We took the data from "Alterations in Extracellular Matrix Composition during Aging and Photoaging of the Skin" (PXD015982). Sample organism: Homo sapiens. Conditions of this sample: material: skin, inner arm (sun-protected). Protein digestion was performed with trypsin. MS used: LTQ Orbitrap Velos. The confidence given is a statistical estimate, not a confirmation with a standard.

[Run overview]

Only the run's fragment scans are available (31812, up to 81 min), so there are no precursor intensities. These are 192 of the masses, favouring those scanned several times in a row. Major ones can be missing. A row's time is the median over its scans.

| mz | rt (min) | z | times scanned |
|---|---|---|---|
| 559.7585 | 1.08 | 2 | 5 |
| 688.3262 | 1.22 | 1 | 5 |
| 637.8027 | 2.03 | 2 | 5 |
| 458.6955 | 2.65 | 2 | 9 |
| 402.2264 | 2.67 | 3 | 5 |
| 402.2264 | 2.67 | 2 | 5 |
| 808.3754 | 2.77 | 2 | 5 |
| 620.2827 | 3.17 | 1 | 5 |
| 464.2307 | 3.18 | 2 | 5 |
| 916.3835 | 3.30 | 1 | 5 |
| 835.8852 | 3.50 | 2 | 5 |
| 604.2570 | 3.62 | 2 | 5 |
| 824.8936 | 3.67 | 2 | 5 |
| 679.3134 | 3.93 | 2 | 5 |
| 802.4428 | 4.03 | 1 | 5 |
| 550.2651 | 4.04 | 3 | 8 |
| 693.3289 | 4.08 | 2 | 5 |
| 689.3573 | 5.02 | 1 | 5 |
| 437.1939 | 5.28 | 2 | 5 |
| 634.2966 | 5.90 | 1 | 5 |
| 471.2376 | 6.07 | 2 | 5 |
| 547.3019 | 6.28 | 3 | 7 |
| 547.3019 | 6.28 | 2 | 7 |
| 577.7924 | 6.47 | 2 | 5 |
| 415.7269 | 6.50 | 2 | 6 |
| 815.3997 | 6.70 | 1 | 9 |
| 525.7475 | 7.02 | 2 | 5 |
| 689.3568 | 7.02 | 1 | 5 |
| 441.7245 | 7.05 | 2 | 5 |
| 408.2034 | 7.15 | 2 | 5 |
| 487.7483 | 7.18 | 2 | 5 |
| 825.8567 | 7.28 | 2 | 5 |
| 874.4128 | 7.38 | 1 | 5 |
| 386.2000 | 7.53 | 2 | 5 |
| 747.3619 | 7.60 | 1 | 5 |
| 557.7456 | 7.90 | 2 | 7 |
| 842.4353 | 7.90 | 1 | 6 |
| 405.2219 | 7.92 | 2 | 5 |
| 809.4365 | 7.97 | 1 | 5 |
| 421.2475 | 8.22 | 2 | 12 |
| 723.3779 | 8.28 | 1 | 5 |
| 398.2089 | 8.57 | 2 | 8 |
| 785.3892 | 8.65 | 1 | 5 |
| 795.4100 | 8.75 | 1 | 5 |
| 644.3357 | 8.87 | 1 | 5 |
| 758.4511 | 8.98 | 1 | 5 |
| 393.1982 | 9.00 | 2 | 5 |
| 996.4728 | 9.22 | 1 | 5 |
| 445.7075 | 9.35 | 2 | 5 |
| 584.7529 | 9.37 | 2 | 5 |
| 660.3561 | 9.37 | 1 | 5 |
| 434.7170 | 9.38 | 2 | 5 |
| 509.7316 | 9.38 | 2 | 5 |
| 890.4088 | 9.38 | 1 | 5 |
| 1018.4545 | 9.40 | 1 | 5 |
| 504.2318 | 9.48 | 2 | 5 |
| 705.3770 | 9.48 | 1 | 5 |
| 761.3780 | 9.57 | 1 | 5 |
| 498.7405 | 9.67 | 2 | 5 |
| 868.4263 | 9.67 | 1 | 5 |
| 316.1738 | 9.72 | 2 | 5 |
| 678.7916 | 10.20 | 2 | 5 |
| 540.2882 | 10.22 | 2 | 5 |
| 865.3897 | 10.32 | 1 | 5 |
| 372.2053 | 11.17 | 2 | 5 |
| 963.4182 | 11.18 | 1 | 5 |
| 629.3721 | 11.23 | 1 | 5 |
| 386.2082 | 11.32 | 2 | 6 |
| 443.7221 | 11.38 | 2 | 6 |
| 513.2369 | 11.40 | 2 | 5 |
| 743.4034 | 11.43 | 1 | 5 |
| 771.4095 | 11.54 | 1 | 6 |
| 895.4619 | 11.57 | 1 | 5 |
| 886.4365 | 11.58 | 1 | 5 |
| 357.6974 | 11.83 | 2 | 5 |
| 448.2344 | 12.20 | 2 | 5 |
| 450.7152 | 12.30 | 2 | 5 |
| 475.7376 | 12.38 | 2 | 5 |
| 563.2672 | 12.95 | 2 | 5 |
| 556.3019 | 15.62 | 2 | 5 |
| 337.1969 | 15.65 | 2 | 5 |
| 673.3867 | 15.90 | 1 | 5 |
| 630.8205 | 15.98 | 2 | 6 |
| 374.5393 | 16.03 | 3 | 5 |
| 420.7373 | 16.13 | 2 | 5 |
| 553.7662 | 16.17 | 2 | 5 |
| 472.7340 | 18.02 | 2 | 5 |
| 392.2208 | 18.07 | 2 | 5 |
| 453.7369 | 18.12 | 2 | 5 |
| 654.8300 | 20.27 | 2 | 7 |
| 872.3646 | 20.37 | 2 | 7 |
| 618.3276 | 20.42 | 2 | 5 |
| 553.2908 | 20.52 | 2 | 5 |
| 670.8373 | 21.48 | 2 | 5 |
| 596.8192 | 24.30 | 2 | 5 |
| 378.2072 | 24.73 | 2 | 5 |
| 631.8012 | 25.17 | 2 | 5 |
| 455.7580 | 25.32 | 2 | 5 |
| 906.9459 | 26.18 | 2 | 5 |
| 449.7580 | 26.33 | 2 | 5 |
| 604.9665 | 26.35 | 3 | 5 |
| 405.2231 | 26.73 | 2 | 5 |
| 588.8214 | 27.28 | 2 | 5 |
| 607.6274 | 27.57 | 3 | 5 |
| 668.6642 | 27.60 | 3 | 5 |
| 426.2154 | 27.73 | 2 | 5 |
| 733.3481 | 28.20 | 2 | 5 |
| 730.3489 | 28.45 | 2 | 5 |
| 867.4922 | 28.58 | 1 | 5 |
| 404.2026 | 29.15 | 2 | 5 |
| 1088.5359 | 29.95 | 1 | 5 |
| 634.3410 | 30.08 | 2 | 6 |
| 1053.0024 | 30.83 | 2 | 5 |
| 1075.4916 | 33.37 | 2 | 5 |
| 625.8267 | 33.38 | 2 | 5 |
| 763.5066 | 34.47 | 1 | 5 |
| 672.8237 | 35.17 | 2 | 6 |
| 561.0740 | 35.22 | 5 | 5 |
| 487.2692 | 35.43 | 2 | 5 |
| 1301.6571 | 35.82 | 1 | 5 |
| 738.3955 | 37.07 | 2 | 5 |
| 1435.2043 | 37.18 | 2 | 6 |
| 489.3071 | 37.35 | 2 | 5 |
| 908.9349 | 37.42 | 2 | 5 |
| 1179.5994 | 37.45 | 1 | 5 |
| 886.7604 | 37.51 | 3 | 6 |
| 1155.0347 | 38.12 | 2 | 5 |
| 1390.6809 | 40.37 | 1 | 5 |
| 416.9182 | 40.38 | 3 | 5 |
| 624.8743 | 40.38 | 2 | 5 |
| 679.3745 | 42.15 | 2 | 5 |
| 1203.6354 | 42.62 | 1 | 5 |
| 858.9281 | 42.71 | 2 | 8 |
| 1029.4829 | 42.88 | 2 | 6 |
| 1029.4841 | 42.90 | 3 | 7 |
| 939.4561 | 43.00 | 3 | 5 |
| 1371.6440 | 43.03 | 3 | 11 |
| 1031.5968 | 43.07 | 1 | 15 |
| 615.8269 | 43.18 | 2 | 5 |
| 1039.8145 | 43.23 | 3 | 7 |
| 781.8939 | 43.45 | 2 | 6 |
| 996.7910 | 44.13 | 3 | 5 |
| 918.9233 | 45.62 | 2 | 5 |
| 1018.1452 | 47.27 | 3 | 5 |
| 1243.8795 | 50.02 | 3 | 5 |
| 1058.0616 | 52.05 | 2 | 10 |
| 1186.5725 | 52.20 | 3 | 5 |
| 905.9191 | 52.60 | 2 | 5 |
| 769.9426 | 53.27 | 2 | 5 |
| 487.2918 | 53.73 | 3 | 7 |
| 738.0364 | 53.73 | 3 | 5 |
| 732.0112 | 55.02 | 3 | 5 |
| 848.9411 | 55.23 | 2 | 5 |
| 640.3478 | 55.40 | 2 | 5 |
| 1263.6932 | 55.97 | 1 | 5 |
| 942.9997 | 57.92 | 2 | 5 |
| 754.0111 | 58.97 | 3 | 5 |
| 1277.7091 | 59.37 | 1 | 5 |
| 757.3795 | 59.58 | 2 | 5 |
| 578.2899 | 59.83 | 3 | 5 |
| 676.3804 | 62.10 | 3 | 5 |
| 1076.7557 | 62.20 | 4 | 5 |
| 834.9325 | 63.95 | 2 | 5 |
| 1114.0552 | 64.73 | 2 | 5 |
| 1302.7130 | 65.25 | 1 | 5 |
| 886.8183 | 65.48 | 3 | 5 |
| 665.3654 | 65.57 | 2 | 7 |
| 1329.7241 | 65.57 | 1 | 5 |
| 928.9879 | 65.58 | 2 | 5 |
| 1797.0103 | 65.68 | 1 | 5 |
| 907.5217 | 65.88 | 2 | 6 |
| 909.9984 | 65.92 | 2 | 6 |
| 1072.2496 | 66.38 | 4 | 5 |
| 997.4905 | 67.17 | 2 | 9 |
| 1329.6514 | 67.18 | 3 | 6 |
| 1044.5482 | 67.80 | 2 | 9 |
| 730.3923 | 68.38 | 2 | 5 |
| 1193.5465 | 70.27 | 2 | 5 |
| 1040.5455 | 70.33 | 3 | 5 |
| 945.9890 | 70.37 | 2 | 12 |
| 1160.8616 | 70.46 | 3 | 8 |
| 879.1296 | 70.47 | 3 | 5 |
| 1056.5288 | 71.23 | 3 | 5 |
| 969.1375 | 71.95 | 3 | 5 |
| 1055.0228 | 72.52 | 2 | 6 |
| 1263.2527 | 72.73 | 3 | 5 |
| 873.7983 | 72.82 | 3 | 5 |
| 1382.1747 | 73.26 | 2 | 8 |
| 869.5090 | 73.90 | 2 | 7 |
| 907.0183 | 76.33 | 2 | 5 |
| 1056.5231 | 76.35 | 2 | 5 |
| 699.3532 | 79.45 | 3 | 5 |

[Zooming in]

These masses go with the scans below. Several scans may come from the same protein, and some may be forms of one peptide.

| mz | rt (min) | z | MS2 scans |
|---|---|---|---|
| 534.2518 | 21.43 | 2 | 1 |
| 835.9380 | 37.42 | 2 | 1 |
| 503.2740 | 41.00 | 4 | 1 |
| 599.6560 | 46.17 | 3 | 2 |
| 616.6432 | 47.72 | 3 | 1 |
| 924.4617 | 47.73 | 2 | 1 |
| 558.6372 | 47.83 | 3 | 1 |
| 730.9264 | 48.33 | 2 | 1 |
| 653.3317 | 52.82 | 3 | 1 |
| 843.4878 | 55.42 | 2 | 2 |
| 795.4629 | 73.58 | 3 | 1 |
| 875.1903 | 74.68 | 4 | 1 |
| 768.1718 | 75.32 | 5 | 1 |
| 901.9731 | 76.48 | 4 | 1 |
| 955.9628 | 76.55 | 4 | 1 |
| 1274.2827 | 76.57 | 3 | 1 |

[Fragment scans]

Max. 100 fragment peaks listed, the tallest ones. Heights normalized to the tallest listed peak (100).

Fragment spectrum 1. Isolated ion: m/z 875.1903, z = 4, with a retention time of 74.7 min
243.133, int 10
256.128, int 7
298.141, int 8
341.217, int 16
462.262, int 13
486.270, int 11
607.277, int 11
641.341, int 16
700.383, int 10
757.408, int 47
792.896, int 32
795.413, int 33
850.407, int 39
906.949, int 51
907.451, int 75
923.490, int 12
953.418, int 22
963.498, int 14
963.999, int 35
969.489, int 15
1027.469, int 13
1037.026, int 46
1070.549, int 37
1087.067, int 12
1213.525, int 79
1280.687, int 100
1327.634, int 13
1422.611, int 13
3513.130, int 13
Matched peaks: y5 700.383 | y6 +G 757.408 | y8 +PD 969.489 | y11(2+) +GVR 641.341 | y14(2+) +SSE 792.896 | y15(2+) +D 850.407 | y16(2+) +I 906.949 | y17(2+) +L 963.498 | y18(2+) +F 1037.026 | b10 1027.469 | b12 +AD 1213.525 | y16(2+) 13C 907.451
Interpretation: YPPPAVESDAADIVFLIDSSEGVRPDGFAH(cam)IR
Posterior probability: 35%
From: Collagen alpha-3(VI) chain (COL6A3, P12111), if the peptide is right

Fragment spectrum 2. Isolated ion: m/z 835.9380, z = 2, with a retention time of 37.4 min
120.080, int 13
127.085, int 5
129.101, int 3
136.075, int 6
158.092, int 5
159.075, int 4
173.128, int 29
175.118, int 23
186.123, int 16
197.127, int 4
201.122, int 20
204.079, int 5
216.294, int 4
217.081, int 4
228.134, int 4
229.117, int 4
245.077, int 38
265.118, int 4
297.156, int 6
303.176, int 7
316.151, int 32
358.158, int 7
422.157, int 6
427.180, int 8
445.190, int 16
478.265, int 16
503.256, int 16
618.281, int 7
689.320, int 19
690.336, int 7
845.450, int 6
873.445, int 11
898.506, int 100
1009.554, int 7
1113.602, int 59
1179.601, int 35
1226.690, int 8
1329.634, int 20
Matched peaks: y1 +R 175.118 | y7 898.506 | y9 +SQ 1113.602 | y10 +I 1226.690 | b2 +SL 201.122 | b3 +D 316.151 | b4 +E 445.190 | y1-NH3 158.092 | b4-H2O 427.180 | a2 173.128 | DE-CO internal 217.081 | LD internal 229.117 | DE internal 245.077 | QPA internal 297.156 | LDE internal 358.158
Interpretation: SLDEISQPAQELK(cam)R
Posterior probability: 40%
From: Collagen alpha-3(VI) chain (COL6A3, P12111), if the peptide is right

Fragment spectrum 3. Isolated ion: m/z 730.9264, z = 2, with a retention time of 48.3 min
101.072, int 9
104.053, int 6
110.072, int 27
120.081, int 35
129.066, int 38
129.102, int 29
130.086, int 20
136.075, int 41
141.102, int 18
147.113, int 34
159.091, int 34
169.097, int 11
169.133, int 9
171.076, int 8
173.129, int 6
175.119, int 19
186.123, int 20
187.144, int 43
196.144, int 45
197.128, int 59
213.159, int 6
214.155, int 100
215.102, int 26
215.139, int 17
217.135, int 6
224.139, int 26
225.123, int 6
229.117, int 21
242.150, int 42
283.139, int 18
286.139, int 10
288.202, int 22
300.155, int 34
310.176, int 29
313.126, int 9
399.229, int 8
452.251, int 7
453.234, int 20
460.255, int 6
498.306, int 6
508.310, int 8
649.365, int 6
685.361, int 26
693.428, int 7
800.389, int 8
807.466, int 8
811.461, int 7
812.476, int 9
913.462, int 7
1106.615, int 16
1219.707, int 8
Matched peaks: y1 +K 147.113 | y2 +Y 310.176 | y4 +VV 508.310 | y5 +K(cam) 693.428 | y6 +N 807.466 | y9 +DAI 1106.615 | y10 +I 1219.707 | b2 +QI 242.150 | y1-H2O 129.102 | y1-NH3 130.086 | b2-H2O 224.139 | b2-NH3 225.123 | b4-H2O 452.251 | b4-NH3 453.234 | b11-NH3(2+) 649.365 | a1 101.072 | a2 214.155 | IDA internal 300.155 | NK(cam)VV internal 498.306 | imm. Y 136.075
Interpretation: QIIDAINK(cam)VVYK
Posterior probability: 75%
From: Collagen alpha-3(VI) chain (COL6A3, P12111), if the peptide is right

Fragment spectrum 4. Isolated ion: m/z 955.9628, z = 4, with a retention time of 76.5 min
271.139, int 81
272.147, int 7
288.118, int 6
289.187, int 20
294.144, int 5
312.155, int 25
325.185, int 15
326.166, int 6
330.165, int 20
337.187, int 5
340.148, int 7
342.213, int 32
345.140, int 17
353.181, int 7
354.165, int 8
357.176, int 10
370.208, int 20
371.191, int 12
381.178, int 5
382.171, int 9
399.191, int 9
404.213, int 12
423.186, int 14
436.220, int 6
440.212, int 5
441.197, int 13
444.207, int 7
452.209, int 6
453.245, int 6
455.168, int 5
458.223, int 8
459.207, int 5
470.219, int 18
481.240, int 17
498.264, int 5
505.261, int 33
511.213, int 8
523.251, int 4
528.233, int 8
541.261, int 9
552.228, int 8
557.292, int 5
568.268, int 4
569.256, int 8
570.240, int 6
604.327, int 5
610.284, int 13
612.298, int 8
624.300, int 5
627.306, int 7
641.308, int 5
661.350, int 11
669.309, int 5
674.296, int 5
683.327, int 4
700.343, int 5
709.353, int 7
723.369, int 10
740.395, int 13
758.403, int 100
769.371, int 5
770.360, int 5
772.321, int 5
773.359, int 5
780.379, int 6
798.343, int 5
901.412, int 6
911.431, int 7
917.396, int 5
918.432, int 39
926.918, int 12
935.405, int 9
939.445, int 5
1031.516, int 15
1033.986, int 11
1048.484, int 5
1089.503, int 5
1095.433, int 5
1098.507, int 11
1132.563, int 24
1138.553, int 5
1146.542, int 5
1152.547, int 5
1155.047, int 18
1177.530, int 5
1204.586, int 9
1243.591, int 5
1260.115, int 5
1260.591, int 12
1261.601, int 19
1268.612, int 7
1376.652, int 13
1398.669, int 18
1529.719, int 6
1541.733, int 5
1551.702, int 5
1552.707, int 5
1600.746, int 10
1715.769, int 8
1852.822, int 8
Matched peaks: y3 +AAK 289.187 | y4 +D 404.213 | y5 +T 505.261 | y6 +V 604.327 | y7 +G 661.350 | y8 +P 758.403 | y9 +C(cam) 918.432 | y10 +L 1031.516 | y11 +T 1132.563 | y12 +E 1261.601 | y13 +H 1398.669 | y14 +M 1529.719 | y15 +A 1600.746 | y16 +D 1715.769 | y17 +H 1852.822 | y17(2+) 926.918 | y19(2+) +TL 1033.986 | y20(2+) +E 1098.507 | y21(2+) +L 1155.047 | y21(3+) 770.360 | y22(2+) +V 1204.586 | y23(2+) +Q 1268.612 | y25(2+) +SE 1376.652 | b3 +VGN 271.139 | b4 +V 370.208 | b5 +Q 498.264 | b6 +E 627.306 | b7 +L 740.395 | y8-NH3(2+) 371.191 | y9-NH3 901.412 | y12-H2O 1243.591 | y20-H2O(2+) 1089.503 | y21-NH3(2+) 1146.542 | b4-NH3 353.181 | b5-NH3 481.240 | b6-NH3 610.284 | b7-NH3 723.369 | b9-NH3 939.445 | a4 342.213 | TDA internal 288.118 | ELS-H2O internal 312.155 | ELS internal 330.165 | SEQ internal 345.140 | VQE internal 357.176 | SEQV internal 444.207 | HDAM internal 455.168 | QELS internal 458.223 | ELSE internal 459.207 | PGVTDA internal 541.261
Interpretation: VGNVQELSELSEQVLETLHDAMHETLC(cam)PGVTDAAK
Posterior probability: 99%
From: Collagen alpha-3(VI) chain (COL6A3, P12111)

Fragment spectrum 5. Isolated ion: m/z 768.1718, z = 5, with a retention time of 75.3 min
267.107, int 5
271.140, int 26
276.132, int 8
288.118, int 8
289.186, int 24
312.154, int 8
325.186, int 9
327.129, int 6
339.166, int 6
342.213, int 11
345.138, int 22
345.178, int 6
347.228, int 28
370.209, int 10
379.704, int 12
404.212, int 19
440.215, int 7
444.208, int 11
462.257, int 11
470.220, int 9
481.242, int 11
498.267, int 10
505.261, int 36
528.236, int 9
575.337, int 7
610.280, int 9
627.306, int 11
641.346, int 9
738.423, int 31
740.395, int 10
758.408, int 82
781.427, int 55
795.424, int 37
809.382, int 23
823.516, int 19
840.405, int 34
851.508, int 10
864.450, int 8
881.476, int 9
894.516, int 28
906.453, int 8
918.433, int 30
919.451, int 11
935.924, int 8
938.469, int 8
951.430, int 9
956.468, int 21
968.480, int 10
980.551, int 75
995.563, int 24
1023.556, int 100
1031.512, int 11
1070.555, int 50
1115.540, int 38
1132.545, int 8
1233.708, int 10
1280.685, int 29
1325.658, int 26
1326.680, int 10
Relative to scan 4, the neutral mass is about 16.00 Da heavier. Shared peaks include that scan's b7, y3, y4, y5, y8, y9, y10 and y11.
Matched peaks: y3 +AAK 289.186 | y4 +D 404.212 | y5 +T 505.261 | y8 +PGV 758.408 | y8(2+) 379.704 | y9 +C(cam) 918.433 | y10 +L 1031.512 | y11 +T 1132.545 | b3 +VGN 271.140 | b4 +V 370.209 | b5 +Q 498.267 | b6 +E 627.306 | b7 +L 740.395 | b9 +SE 956.468 | y11-NH3 1115.540 | b5-NH3 481.242 | b6-NH3 610.280 | b9-H2O 938.469 | a4 342.213 | TDA internal 288.118 | SEQ-H2O internal 327.129 | SEQ internal 345.138 | SEQV internal 444.208 | PGVTD internal 470.220
Interpretation: VGNVQELSELSEQVLETLHDAM(ox)HETLC(cam)PGVTDAAK
Posterior probability: 90%
From: Collagen alpha-3(VI) chain (COL6A3, P12111)

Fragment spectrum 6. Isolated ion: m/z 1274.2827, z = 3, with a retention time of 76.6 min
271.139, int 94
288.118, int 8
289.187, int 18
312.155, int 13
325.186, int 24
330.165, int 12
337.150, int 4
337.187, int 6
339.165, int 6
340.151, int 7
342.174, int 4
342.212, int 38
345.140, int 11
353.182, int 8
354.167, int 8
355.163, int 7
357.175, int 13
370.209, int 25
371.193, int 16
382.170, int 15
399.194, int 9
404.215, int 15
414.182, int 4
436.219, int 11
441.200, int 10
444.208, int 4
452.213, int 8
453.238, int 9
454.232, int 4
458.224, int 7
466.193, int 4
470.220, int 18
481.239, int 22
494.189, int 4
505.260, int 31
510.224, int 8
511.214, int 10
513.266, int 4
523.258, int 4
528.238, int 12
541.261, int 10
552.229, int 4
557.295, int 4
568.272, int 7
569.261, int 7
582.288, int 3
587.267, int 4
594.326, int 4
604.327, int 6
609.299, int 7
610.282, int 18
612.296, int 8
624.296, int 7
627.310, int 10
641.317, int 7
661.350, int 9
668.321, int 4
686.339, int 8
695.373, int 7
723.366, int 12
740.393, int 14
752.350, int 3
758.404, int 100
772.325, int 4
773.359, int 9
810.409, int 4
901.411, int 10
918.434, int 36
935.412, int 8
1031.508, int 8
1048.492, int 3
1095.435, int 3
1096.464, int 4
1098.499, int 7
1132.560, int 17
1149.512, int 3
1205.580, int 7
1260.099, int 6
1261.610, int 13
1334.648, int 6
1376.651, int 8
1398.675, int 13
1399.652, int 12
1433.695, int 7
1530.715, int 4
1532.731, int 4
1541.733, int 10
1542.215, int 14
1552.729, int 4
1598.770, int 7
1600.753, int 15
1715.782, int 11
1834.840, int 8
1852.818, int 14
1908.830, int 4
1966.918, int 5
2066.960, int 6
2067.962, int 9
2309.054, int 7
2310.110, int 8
The same neutral mass as scan 4, at another charge and at about the same time. The peaks in common include that scan's y11, y12, y13, y15, y16, y17, y20(2+) and y25(2+).
Matched peaks: y3 +AAK 289.187 | y4 +D 404.215 | y5 +T 505.260 | y6 +V 604.327 | y7 +G 661.350 | y8 +P 758.404 | y9 +C(cam) 918.434 | y10 +L 1031.508 | y11 +T 1132.560 | y12 +E 1261.610 | y13 +H 1398.675 | y15 +AM 1600.753 | y16 +D 1715.782 | y17 +H 1852.818 | y19 +TL 2066.960 | y20(2+) +E 1098.499 | y25(2+) 1376.651 | b3 +VGN 271.139 | b4 +V 370.209 | b6 +QE 627.310 | b7 +L 740.393 | y8-NH3(2+) 371.193 | y9-NH3 901.411 | y17-H2O 1834.840 | y23-NH3(2+) 1260.099 | y28-NH3(2+) 1532.731 | b4-NH3 353.182 | b5-NH3 481.239 | b6-H2O 609.299 | b6-NH3 610.282 | b7-NH3 723.366 | b8-NH3 810.409 | a4 342.212 | TDA internal 288.118 | ELS-H2O internal 312.155 | ELS internal 330.165 | VQE-H2O internal 339.165 | NVQ internal 342.174 | SEQ internal 345.140 | VQE internal 357.175 | C(cam)PGV internal 414.182 | SEQV internal 444.208 | QELS internal 458.224 | PGVTDA internal 541.261 | y19 13C 2067.962
Interpretation: VGNVQELSELSEQVLETLHDAMHETLC(cam)PGVTDAAK
Posterior probability: 99%
From: Collagen alpha-3(VI) chain (COL6A3, P12111)

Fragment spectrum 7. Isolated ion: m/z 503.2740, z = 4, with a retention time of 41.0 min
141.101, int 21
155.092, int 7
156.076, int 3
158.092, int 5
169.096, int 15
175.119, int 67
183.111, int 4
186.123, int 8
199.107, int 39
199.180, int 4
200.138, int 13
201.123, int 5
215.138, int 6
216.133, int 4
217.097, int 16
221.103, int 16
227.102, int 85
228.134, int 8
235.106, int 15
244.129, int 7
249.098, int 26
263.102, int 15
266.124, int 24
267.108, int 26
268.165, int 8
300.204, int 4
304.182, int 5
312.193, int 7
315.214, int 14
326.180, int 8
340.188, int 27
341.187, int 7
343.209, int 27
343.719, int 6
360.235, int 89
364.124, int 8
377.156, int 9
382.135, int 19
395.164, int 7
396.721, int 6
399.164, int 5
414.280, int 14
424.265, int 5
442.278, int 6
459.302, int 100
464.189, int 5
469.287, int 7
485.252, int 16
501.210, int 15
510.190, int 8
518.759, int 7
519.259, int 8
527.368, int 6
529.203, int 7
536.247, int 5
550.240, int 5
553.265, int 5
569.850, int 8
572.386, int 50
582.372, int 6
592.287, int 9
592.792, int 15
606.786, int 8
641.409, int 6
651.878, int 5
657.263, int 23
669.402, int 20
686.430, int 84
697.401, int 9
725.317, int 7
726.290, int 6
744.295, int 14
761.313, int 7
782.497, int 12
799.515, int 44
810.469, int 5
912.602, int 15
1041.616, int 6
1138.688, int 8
Matched peaks: y1 +R 175.119 | y2 +K(cam) 360.235 | y3 +V 459.302 | y4 +L 572.386 | y5 +N 686.430 | y5(2+) 343.719 | y6 +L 799.515 | y7 +I 912.602 | y9 +PE 1138.688 | y9(2+) 569.850 | b2 +FD 263.102 | b4 +EH 529.203 | b5 +Q 657.263 | b6 +S 744.295 | y1-NH3 158.092 | y2-NH3 343.209 | y3-NH3 442.278 | y5-NH3 669.402 | b6-H2O 726.290 | a2 235.106 | a4 501.210 | PE-CO internal 199.107 | LN-CO internal 200.138 | SK internal 216.133 | PE internal 227.102 | LN internal 228.134 | EH-H2O internal 249.098 | HQ internal 266.124 | EH internal 267.108 | PEI internal 340.188 | DEH-H2O internal 364.124 | DEH internal 382.135 | DEHQ internal 510.190
Interpretation: FDEHQSKPEILNLVK(cam)R
Posterior probability: 90%
From: Collagen alpha-3(VI) chain (COL6A3, P12111)

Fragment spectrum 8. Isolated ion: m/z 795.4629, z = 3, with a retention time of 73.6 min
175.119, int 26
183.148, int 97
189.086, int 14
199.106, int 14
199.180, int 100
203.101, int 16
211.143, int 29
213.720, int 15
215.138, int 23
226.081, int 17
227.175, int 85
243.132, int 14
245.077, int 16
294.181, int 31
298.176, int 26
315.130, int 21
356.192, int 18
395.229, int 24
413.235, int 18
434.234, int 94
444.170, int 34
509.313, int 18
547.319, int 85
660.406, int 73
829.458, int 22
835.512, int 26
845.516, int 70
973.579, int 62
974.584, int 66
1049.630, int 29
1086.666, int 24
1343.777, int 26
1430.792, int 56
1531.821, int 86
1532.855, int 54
Matched peaks: y1 +R 175.119 | y4 +AST 434.234 | y5 +L 547.319 | y6 +L 660.406 | y7 +K(cam) 845.516 | y8 +Q 973.579 | y9 +I 1086.666 | y11 +EQ 1343.777 | y12 +S 1430.792 | y13 +T 1531.821 | b2 +LL 227.175 | a2 199.180 | PI-CO internal 183.148 | TS internal 189.086 | TP internal 199.106 | TT internal 203.101 | PI internal 211.143 | LT internal 215.138 | y8 13C 974.584
Interpretation: LLTPITTLTSEQIQK(cam)LLASTR
Posterior probability: 90%
From: Collagen alpha-3(VI) chain (COL6A3, P12111)

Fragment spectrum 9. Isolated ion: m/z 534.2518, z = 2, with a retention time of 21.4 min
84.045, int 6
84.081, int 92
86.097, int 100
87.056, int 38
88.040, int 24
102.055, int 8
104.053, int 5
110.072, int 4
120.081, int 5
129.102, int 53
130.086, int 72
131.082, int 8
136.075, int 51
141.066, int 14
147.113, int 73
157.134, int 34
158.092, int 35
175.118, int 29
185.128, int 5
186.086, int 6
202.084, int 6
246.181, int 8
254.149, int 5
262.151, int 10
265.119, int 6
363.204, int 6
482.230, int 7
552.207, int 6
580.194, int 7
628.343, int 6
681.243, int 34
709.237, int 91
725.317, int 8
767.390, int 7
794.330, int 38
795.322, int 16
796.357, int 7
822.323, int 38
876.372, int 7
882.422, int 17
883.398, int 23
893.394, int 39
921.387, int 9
Matched peaks: y1 +K 147.113 | y2 +V 246.181 | y6 767.390 | y7 +D 882.422 | b2 +NA 186.086 | b5 +DQE(na) 580.194 | b6 +E 709.237 | b7 +L 822.323 | b8 +V 921.387 | y1-H2O 129.102 | y1-NH3 130.086 | a1 87.056 | a2 158.092 | a6 681.243 | a7 794.330 | a8 893.394 | imm. E-H2O 84.045 | imm. K-NH3 84.081 | imm. L/I 86.097 | imm. D 88.040 | imm. E 102.055
Interpretation: NADQEELVK + a sodium ion in place of a proton (+21.982 Da) (site open)
Posterior probability: 90%
From: Collagen alpha-3(VI) chain (COL6A3, P12111)

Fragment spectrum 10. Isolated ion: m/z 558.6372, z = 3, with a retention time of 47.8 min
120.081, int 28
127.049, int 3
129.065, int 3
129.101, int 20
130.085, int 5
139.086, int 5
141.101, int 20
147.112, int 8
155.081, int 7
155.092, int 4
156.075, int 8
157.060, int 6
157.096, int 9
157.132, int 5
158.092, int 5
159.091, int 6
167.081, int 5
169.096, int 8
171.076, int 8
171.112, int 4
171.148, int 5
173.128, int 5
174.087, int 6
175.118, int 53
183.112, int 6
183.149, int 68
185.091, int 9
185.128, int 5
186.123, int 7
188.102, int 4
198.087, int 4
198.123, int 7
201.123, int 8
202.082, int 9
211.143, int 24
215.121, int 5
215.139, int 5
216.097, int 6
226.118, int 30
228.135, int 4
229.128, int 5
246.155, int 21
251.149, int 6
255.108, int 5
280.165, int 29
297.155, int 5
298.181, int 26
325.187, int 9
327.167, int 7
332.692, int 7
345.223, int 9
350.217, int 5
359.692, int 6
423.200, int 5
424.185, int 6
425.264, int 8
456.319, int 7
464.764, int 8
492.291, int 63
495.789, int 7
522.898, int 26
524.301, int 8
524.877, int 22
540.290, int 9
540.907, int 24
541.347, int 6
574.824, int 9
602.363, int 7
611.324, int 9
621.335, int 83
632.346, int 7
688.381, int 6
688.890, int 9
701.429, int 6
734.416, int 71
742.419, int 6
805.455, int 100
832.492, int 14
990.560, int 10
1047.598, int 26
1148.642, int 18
Matched peaks: y1 +R 175.118 | y2 +A 246.155 | y3 +V 345.223 | y4 +F 492.291 | y5 +E 621.335 | y6 +L 734.416 | y7 +A 805.455 | y8 +K(cam) 990.560 | y8(2+) 495.789 | y9 +G 1047.598 | y9(2+) 524.301 | y10 +T 1148.642 | y10(2+) 574.824 | y12(2+) +LN 688.381 | b3 +GGS 202.082 | y1-NH3 158.092 | y2-NH3 229.128 | a3 174.087 | SP-CO internal 157.096 | AL-CO internal 157.132 | SP-H2O internal 167.081 | VA internal 171.112 | PL-CO internal 183.149 | SP internal 185.091 | AL internal 185.128 | NT-CO internal 188.102 | NT-H2O internal 198.087 | PL internal 211.143 | NT internal 216.097 | LN internal 228.135 | PLN internal 325.187 | imm. F 120.081
Interpretation: GGSPLNTGK(cam)ALEFVAR
Posterior probability: 90%
From: Collagen alpha-3(VI) chain (COL6A3, P12111)

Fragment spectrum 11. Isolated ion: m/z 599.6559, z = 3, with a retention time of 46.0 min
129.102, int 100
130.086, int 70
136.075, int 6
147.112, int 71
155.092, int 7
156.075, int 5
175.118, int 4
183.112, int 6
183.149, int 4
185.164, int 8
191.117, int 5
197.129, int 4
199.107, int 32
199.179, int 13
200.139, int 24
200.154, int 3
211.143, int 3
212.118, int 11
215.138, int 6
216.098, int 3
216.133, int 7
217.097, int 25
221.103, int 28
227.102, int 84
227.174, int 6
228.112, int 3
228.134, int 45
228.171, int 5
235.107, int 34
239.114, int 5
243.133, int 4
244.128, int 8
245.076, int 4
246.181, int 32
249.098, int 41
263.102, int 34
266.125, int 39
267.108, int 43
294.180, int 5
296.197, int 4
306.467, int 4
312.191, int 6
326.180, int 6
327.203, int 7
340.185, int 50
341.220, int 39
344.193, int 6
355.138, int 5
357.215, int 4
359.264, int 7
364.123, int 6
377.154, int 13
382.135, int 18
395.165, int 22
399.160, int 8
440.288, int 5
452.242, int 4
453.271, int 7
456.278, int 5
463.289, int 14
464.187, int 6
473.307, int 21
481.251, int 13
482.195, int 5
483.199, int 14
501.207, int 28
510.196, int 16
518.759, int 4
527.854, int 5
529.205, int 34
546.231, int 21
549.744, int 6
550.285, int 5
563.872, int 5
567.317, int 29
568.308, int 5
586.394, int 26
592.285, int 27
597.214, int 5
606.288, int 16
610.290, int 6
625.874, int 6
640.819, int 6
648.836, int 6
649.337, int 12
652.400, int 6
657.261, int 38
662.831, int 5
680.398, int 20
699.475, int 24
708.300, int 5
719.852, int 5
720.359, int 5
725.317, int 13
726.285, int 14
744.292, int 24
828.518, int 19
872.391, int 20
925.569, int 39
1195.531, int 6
Against scan 7, the neutral mass is about 213.12 Da lighter. The peaks in common include that scan's b2, b4, b5 and b6. Shifted by that mass: that scan's y2 to 147.112 (y1 here), y3 to 246.181 (y2 here), y4 to 359.264 (y3 here), y5 to 473.307 (y4 here), y6 to 586.394 (y5 here).
Matched peaks: y1 +K 147.112 | y2 +V 246.181 | y3 +L 359.264 | y4 +N 473.307 | y5 +L 586.394 | y6 +I 699.475 | y7 +E 828.518 | y8 +P 925.569 | y8(2+) 463.289 | b2 +FD 263.102 | b4 +EH 529.205 | b5 +Q 657.261 | b6 +S 744.292 | b7 +K 872.391 | b9(2+) +PE 549.744 | b10(2+) +I 606.288 | b11(2+) +L 662.831 | b12(2+) +N 719.852 | y1-H2O 129.102 | y1-NH3 130.086 | y2-H2O 228.171 | y4-NH3 456.278 | y11-H2O(2+) 625.874 | b6-H2O 726.285 | a2 235.107 | a4 501.207 | QSK-H2O internal 326.180 | NLV internal 327.203 | PEI internal 340.185 | ILN internal 341.220 | QSK internal 344.193 | DEH-H2O internal 364.123 | EHQ-H2O internal 377.154 | DEH internal 382.135 | EHQ internal 395.165 | LNLV internal 440.288 | PEIL internal 453.271 | HQSK internal 481.251 | EHQS internal 482.195 | DEHQ internal 510.196 | PEILN internal 567.317 | PEILNL internal 680.398 | b12(2+) 13C 720.359
Interpretation: FDEHQSKPEILNLVK
Posterior probability: 99%
From: Collagen alpha-3(VI) chain (COL6A3, P12111)

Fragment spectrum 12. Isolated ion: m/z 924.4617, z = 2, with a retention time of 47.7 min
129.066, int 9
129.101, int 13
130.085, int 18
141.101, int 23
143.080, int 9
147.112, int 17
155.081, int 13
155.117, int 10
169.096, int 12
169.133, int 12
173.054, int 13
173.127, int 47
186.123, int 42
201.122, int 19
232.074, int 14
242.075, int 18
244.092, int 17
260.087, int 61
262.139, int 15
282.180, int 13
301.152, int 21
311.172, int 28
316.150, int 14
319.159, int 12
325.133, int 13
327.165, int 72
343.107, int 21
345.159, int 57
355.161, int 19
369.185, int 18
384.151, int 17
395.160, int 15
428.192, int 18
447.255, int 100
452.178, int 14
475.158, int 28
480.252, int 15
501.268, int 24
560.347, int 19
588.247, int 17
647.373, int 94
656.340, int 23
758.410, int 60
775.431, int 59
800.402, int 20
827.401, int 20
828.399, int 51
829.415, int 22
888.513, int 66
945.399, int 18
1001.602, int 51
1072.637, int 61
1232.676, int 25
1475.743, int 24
Matched peaks: y1 +K 147.112 | y2 +D 262.139 | y3 +K(cam) 447.255 | y4 +I 560.347 | y5 +S 647.373 | y6 +Q 775.431 | y7 +I 888.513 | y8 +L 1001.602 | y9 +A 1072.637 | y10 +C(cam) 1232.676 | y12 +DQ 1475.743 | b2 +GD 173.054 | b3 +S 260.087 | y1-H2O 129.101 | y1-NH3 130.085 | y6-NH3 758.410 | b3-H2O 242.075 | b4-H2O 355.161 | SI-CO internal 173.127 | SI internal 201.122 | C(cam)A internal 232.074 | DQ internal 244.092 | K(cam)D internal 301.152 | DSI internal 316.150 | C(cam)AL internal 345.159 | DQC(cam)A internal 475.158 | SIK(cam)D internal 501.268
Interpretation: GDSIDQC(cam)ALIQSIK(cam)DK
Posterior probability: 65%
Runners-up: GDSIDQC(cam)ALIQSIKD(cam)K 5%
Positional isomers that this scan does not fully resolve.
From: Collagen alpha-3(VI) chain (COL6A3, P12111), if the peptide is right

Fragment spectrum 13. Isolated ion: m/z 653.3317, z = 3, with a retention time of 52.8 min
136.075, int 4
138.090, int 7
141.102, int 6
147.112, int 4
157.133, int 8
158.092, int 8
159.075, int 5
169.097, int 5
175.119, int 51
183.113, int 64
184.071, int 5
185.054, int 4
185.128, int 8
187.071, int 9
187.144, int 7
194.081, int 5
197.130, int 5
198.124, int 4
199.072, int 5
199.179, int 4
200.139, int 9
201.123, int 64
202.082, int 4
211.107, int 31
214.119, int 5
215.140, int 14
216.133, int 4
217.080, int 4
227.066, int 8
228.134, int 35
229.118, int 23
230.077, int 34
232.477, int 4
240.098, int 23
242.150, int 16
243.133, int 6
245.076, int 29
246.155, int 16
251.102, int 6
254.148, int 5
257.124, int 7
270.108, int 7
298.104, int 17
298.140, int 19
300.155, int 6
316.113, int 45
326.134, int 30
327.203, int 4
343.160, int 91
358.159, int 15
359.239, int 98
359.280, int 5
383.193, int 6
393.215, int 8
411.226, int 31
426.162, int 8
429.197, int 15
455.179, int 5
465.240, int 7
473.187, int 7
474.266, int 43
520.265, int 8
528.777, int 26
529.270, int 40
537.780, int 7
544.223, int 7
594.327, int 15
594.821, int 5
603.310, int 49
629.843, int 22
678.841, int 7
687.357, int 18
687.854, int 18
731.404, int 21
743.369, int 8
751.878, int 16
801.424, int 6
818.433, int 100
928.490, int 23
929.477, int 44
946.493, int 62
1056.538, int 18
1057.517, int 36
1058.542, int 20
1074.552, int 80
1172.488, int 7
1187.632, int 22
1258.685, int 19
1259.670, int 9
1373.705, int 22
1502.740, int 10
Matched peaks: nothing assigned
Interpretation: no peptide assigned

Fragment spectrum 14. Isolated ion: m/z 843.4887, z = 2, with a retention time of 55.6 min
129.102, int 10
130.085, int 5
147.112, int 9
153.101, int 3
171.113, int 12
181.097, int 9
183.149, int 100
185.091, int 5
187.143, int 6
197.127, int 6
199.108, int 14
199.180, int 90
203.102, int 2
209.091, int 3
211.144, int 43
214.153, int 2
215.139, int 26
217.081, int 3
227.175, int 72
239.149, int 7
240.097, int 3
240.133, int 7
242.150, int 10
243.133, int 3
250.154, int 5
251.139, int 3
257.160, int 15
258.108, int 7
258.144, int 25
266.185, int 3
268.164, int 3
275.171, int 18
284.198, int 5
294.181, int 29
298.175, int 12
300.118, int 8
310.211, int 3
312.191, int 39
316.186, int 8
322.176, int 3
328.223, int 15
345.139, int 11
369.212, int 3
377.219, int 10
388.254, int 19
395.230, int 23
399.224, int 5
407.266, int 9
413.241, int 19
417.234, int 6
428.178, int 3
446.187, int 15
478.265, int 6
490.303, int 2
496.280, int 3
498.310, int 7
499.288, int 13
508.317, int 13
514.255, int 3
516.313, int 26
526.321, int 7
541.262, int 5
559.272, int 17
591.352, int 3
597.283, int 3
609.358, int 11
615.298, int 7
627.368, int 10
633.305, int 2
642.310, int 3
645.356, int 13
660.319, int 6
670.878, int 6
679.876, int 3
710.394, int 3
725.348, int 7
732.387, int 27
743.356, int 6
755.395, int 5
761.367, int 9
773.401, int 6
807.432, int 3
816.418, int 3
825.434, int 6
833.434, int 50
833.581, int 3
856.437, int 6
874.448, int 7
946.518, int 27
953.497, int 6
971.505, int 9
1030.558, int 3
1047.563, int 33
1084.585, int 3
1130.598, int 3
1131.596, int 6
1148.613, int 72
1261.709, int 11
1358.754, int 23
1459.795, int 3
Against scan 8, this peptide measures about 698.40 Da lighter. Recurring here: scan 8's b2. Moved by the same mass: scan 8's y7 to 147.112 (y1 here), y8 to 275.171 (y2 here), y9 to 388.254 (y3 here), y12 to 732.387 (y6 here), y13 to 833.434 (y7 here).
Matched peaks: y1 +K 147.112 | y2 +Q 275.171 | y3 +I 388.254 | y4 +Q 516.313 | y5 +E 645.356 | y6 +S 732.387 | y7 +T 833.434 | y8 +L 946.518 | y9 +T 1047.563 | y10 +T 1148.613 | y11 +I 1261.709 | y12 +P 1358.754 | y12(2+) 679.876 | y13 +T 1459.795 | b2 +LL 227.175 | b3 +T 328.223 | y1-H2O 129.102 | y1-NH3 130.085 | y2-H2O 257.160 | y2-NH3 258.144 | y4-NH3 499.288 | y10-H2O 1130.598 | y10-NH3 1131.596 | y12-H2O(2+) 670.878 | b3-H2O 310.211 | b4-H2O 407.266 | a2 199.180 | TP-CO internal 171.113 | TP-H2O internal 181.097 | PI-CO internal 183.149 | TT-H2O internal 185.091 | LT-CO internal 187.143 | LT-H2O internal 197.127 | TP internal 199.108 | TT internal 203.102 | PI internal 211.144 | QI-CO internal 214.153 | LT internal 215.139 | SE internal 217.081 | EQ-H2O internal 240.097 | QI internal 242.150 | EQ internal 258.108 | LTP-H2O internal 294.181 | ITT-H2O internal 298.175 | LTP internal 312.191 | ITT internal 316.186 | SEQ internal 345.139 | TPIT internal 413.241 | TTLT internal 417.234 | TSEQ internal 446.187 | PITTL internal 526.321 | PITTLT internal 627.368
Interpretation: LLTPITTLTSEQIQK
Posterior probability: 99%
From: Collagen alpha-3(VI) chain (COL6A3, P12111)

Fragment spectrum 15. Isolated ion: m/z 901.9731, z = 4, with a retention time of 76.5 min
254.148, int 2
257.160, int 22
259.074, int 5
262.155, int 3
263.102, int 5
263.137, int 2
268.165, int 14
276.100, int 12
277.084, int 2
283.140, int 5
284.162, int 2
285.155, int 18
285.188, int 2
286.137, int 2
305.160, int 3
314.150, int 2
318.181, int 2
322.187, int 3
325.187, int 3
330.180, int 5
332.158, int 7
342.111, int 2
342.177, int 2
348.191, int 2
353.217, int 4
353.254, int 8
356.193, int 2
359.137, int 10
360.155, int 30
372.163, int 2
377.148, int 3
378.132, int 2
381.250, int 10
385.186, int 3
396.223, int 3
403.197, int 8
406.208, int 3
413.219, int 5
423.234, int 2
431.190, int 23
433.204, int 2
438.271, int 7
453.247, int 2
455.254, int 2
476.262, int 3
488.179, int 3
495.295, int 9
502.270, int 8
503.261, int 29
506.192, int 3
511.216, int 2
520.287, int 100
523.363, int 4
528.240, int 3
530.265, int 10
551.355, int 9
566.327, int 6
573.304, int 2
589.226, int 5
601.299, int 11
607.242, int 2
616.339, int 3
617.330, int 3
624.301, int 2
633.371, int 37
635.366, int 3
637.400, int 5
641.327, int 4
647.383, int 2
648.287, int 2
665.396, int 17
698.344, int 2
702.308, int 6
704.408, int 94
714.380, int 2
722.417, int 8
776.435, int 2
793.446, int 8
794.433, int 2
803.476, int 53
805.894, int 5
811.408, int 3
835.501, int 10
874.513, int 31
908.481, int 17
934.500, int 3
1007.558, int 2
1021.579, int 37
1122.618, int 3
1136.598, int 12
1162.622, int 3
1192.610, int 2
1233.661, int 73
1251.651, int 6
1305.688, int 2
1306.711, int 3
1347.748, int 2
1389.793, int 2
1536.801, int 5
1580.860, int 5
Matched peaks: y2 +FR 322.187 | y3 +T 423.234 | y4 +P 520.287 | y5 +I 633.371 | y6 +A 704.408 | y7 +V 803.476 | y8 +A 874.513 | y9 +F 1021.579 | y10 +D 1136.598 | y11 +P 1233.661 | y11(2+) 617.330 | b4 285.155 | b6 +PI 495.295 | b8 +GI 665.396 | b9 +G 722.417 | b10 +I 835.501 | y2-NH3 305.160 | y3-NH3 406.208 | y4-NH3 503.261 | y5-NH3 616.339 | b8-H2O 647.383 | a4 257.160 | a8 637.400 | EM(ox)-H2O internal 259.074 | DF internal 263.102 | AVP internal 268.165 | M(ox)Q internal 276.100 | EM(ox) internal 277.084 | FAV internal 318.181 | GAVP internal 325.187 | ISF-H2O internal 330.180 | GIGN internal 342.177 | ISF internal 348.191 | IGNA internal 356.193 | M(ox)QT-H2O internal 359.137 | PDF internal 360.155 | M(ox)QT internal 377.148 | TEM(ox) internal 378.132 | AVPI internal 381.250 | PDFA internal 431.190 | DFAV internal 433.204 | PIGIG internal 438.271 | TEM(ox)Q internal 506.192 | PIGIGI internal 551.355 | PDFAVA internal 601.299
Interpretation: GGAVPIGIGIGNADITEM(ox)QTISFIPDFAVAIPTFR
Posterior probability: 99%
From: Collagen alpha-3(VI) chain (COL6A3, P12111)

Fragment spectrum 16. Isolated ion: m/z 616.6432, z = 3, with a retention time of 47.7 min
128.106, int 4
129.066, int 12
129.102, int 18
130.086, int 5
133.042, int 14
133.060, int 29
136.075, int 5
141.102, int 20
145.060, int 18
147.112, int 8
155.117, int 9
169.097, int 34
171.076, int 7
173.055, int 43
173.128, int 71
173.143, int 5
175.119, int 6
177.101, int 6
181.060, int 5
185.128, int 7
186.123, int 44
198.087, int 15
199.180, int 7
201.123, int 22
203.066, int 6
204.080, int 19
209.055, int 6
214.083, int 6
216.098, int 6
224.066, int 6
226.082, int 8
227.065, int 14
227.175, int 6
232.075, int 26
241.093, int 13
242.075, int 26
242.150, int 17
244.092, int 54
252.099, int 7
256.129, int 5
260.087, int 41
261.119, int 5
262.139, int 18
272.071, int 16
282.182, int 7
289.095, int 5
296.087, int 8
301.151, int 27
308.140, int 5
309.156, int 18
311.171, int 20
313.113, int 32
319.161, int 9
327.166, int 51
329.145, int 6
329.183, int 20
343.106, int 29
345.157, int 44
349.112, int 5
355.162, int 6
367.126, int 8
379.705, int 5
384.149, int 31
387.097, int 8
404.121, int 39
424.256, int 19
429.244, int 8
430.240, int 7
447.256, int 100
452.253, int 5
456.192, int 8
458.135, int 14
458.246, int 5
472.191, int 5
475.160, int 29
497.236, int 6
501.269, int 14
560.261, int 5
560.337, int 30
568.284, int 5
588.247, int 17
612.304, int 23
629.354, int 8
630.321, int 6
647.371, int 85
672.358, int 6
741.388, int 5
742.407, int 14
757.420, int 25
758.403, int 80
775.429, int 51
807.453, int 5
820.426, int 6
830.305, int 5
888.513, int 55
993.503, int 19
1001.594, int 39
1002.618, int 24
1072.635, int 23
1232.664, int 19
Matched peaks: y1 +K 147.112 | y2 +D 262.139 | y3 +K(cam) 447.256 | y4 +I 560.337 | y5 +S 647.371 | y6 +Q 775.429 | y7 +I 888.513 | y8 +L 1001.594 | y9 +A 1072.635 | y10 +C(cam) 1232.664 | b2 +GD 173.055 | b3 +S 260.087 | y1-H2O 129.102 | y1-NH3 130.086 | y3-H2O 429.244 | y5-H2O 629.354 | y6-H2O 757.420 | y6-NH3 758.403 | y6-NH3(2+) 379.705 | y11-NH3(2+) 672.358 | b3-H2O 242.075 | b4-H2O 355.162 | a2 145.060 | IQS-H2O internal 311.171 | IQS internal 329.183 | C(cam)AL internal 345.157 | DQC(cam) internal 404.121 | DQC(cam)A internal 475.160 | SIK(cam)D internal 501.269 | imm. C(cam) 133.042
Interpretation: GDSIDQC(cam)ALIQSIK(cam)DK
Posterior probability: 65%
Runners-up: GDSIDQC(cam)ALIQSIKD(cam)K 10%
Positional isomers that this scan does not fully resolve.
From: Collagen alpha-3(VI) chain (COL6A3, P12111), if the peptide is right

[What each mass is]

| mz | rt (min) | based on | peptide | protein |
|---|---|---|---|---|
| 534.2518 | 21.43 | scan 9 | NADQEELVK with a sodium ion in place of a proton (+21.982 Da); the site is not settled | COL6A3 |
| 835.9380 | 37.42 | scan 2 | SLDEISQPAQELK(cam)R (only a guess) | COL6A3, if the peptide is right |
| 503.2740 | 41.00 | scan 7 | FDEHQSKPEILNLVK(cam)R | COL6A3 |
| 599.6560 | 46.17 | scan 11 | FDEHQSKPEILNLVK | COL6A3 |
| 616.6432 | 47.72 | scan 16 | GDSIDQC(cam)ALIQSIK(cam)DK (uncertain) | COL6A3, if the peptide is right |
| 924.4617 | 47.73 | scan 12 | GDSIDQC(cam)ALIQSIK(cam)DK (uncertain) | COL6A3, if the peptide is right |
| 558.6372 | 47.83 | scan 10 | GGSPLNTGK(cam)ALEFVAR | COL6A3 |
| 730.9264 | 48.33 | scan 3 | QIIDAINK(cam)VVYK (uncertain) | COL6A3, if the peptide is right |
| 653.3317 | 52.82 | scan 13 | unassigned | - |
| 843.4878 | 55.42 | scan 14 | LLTPITTLTSEQIQK | COL6A3 |
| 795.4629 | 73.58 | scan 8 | LLTPITTLTSEQIQK(cam)LLASTR | COL6A3 |
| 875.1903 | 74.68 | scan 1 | YPPPAVESDAADIVFLIDSSEGVRPDGFAH(cam)IR (only a guess) | COL6A3, if the peptide is right |
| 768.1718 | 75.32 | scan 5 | VGNVQELSELSEQVLETLHDAM(ox)HETLC(cam)PGVTDAAK | COL6A3 |
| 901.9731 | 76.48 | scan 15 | GGAVPIGIGIGNADITEM(ox)QTISFIPDFAVAIPTFR | COL6A3 |
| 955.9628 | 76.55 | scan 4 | VGNVQELSELSEQVLETLHDAMHETLC(cam)PGVTDAAK | COL6A3 |
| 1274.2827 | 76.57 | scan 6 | VGNVQELSELSEQVLETLHDAMHETLC(cam)PGVTDAAK | COL6A3 |

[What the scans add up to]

- Scans 4, 5, 6, 7, 8, 9, 10, 11, 14 and 15: 8 peptides of Collagen alpha-3(VI) chain (COL6A3, P12111). These scans cover residues 890-905, 1158-1192, 1372-1380, 1404-1424, 1510-1525 and 1799-1833 of its 3177 residues. Scans 1, 2, 3, 12 and 16 may belong here too.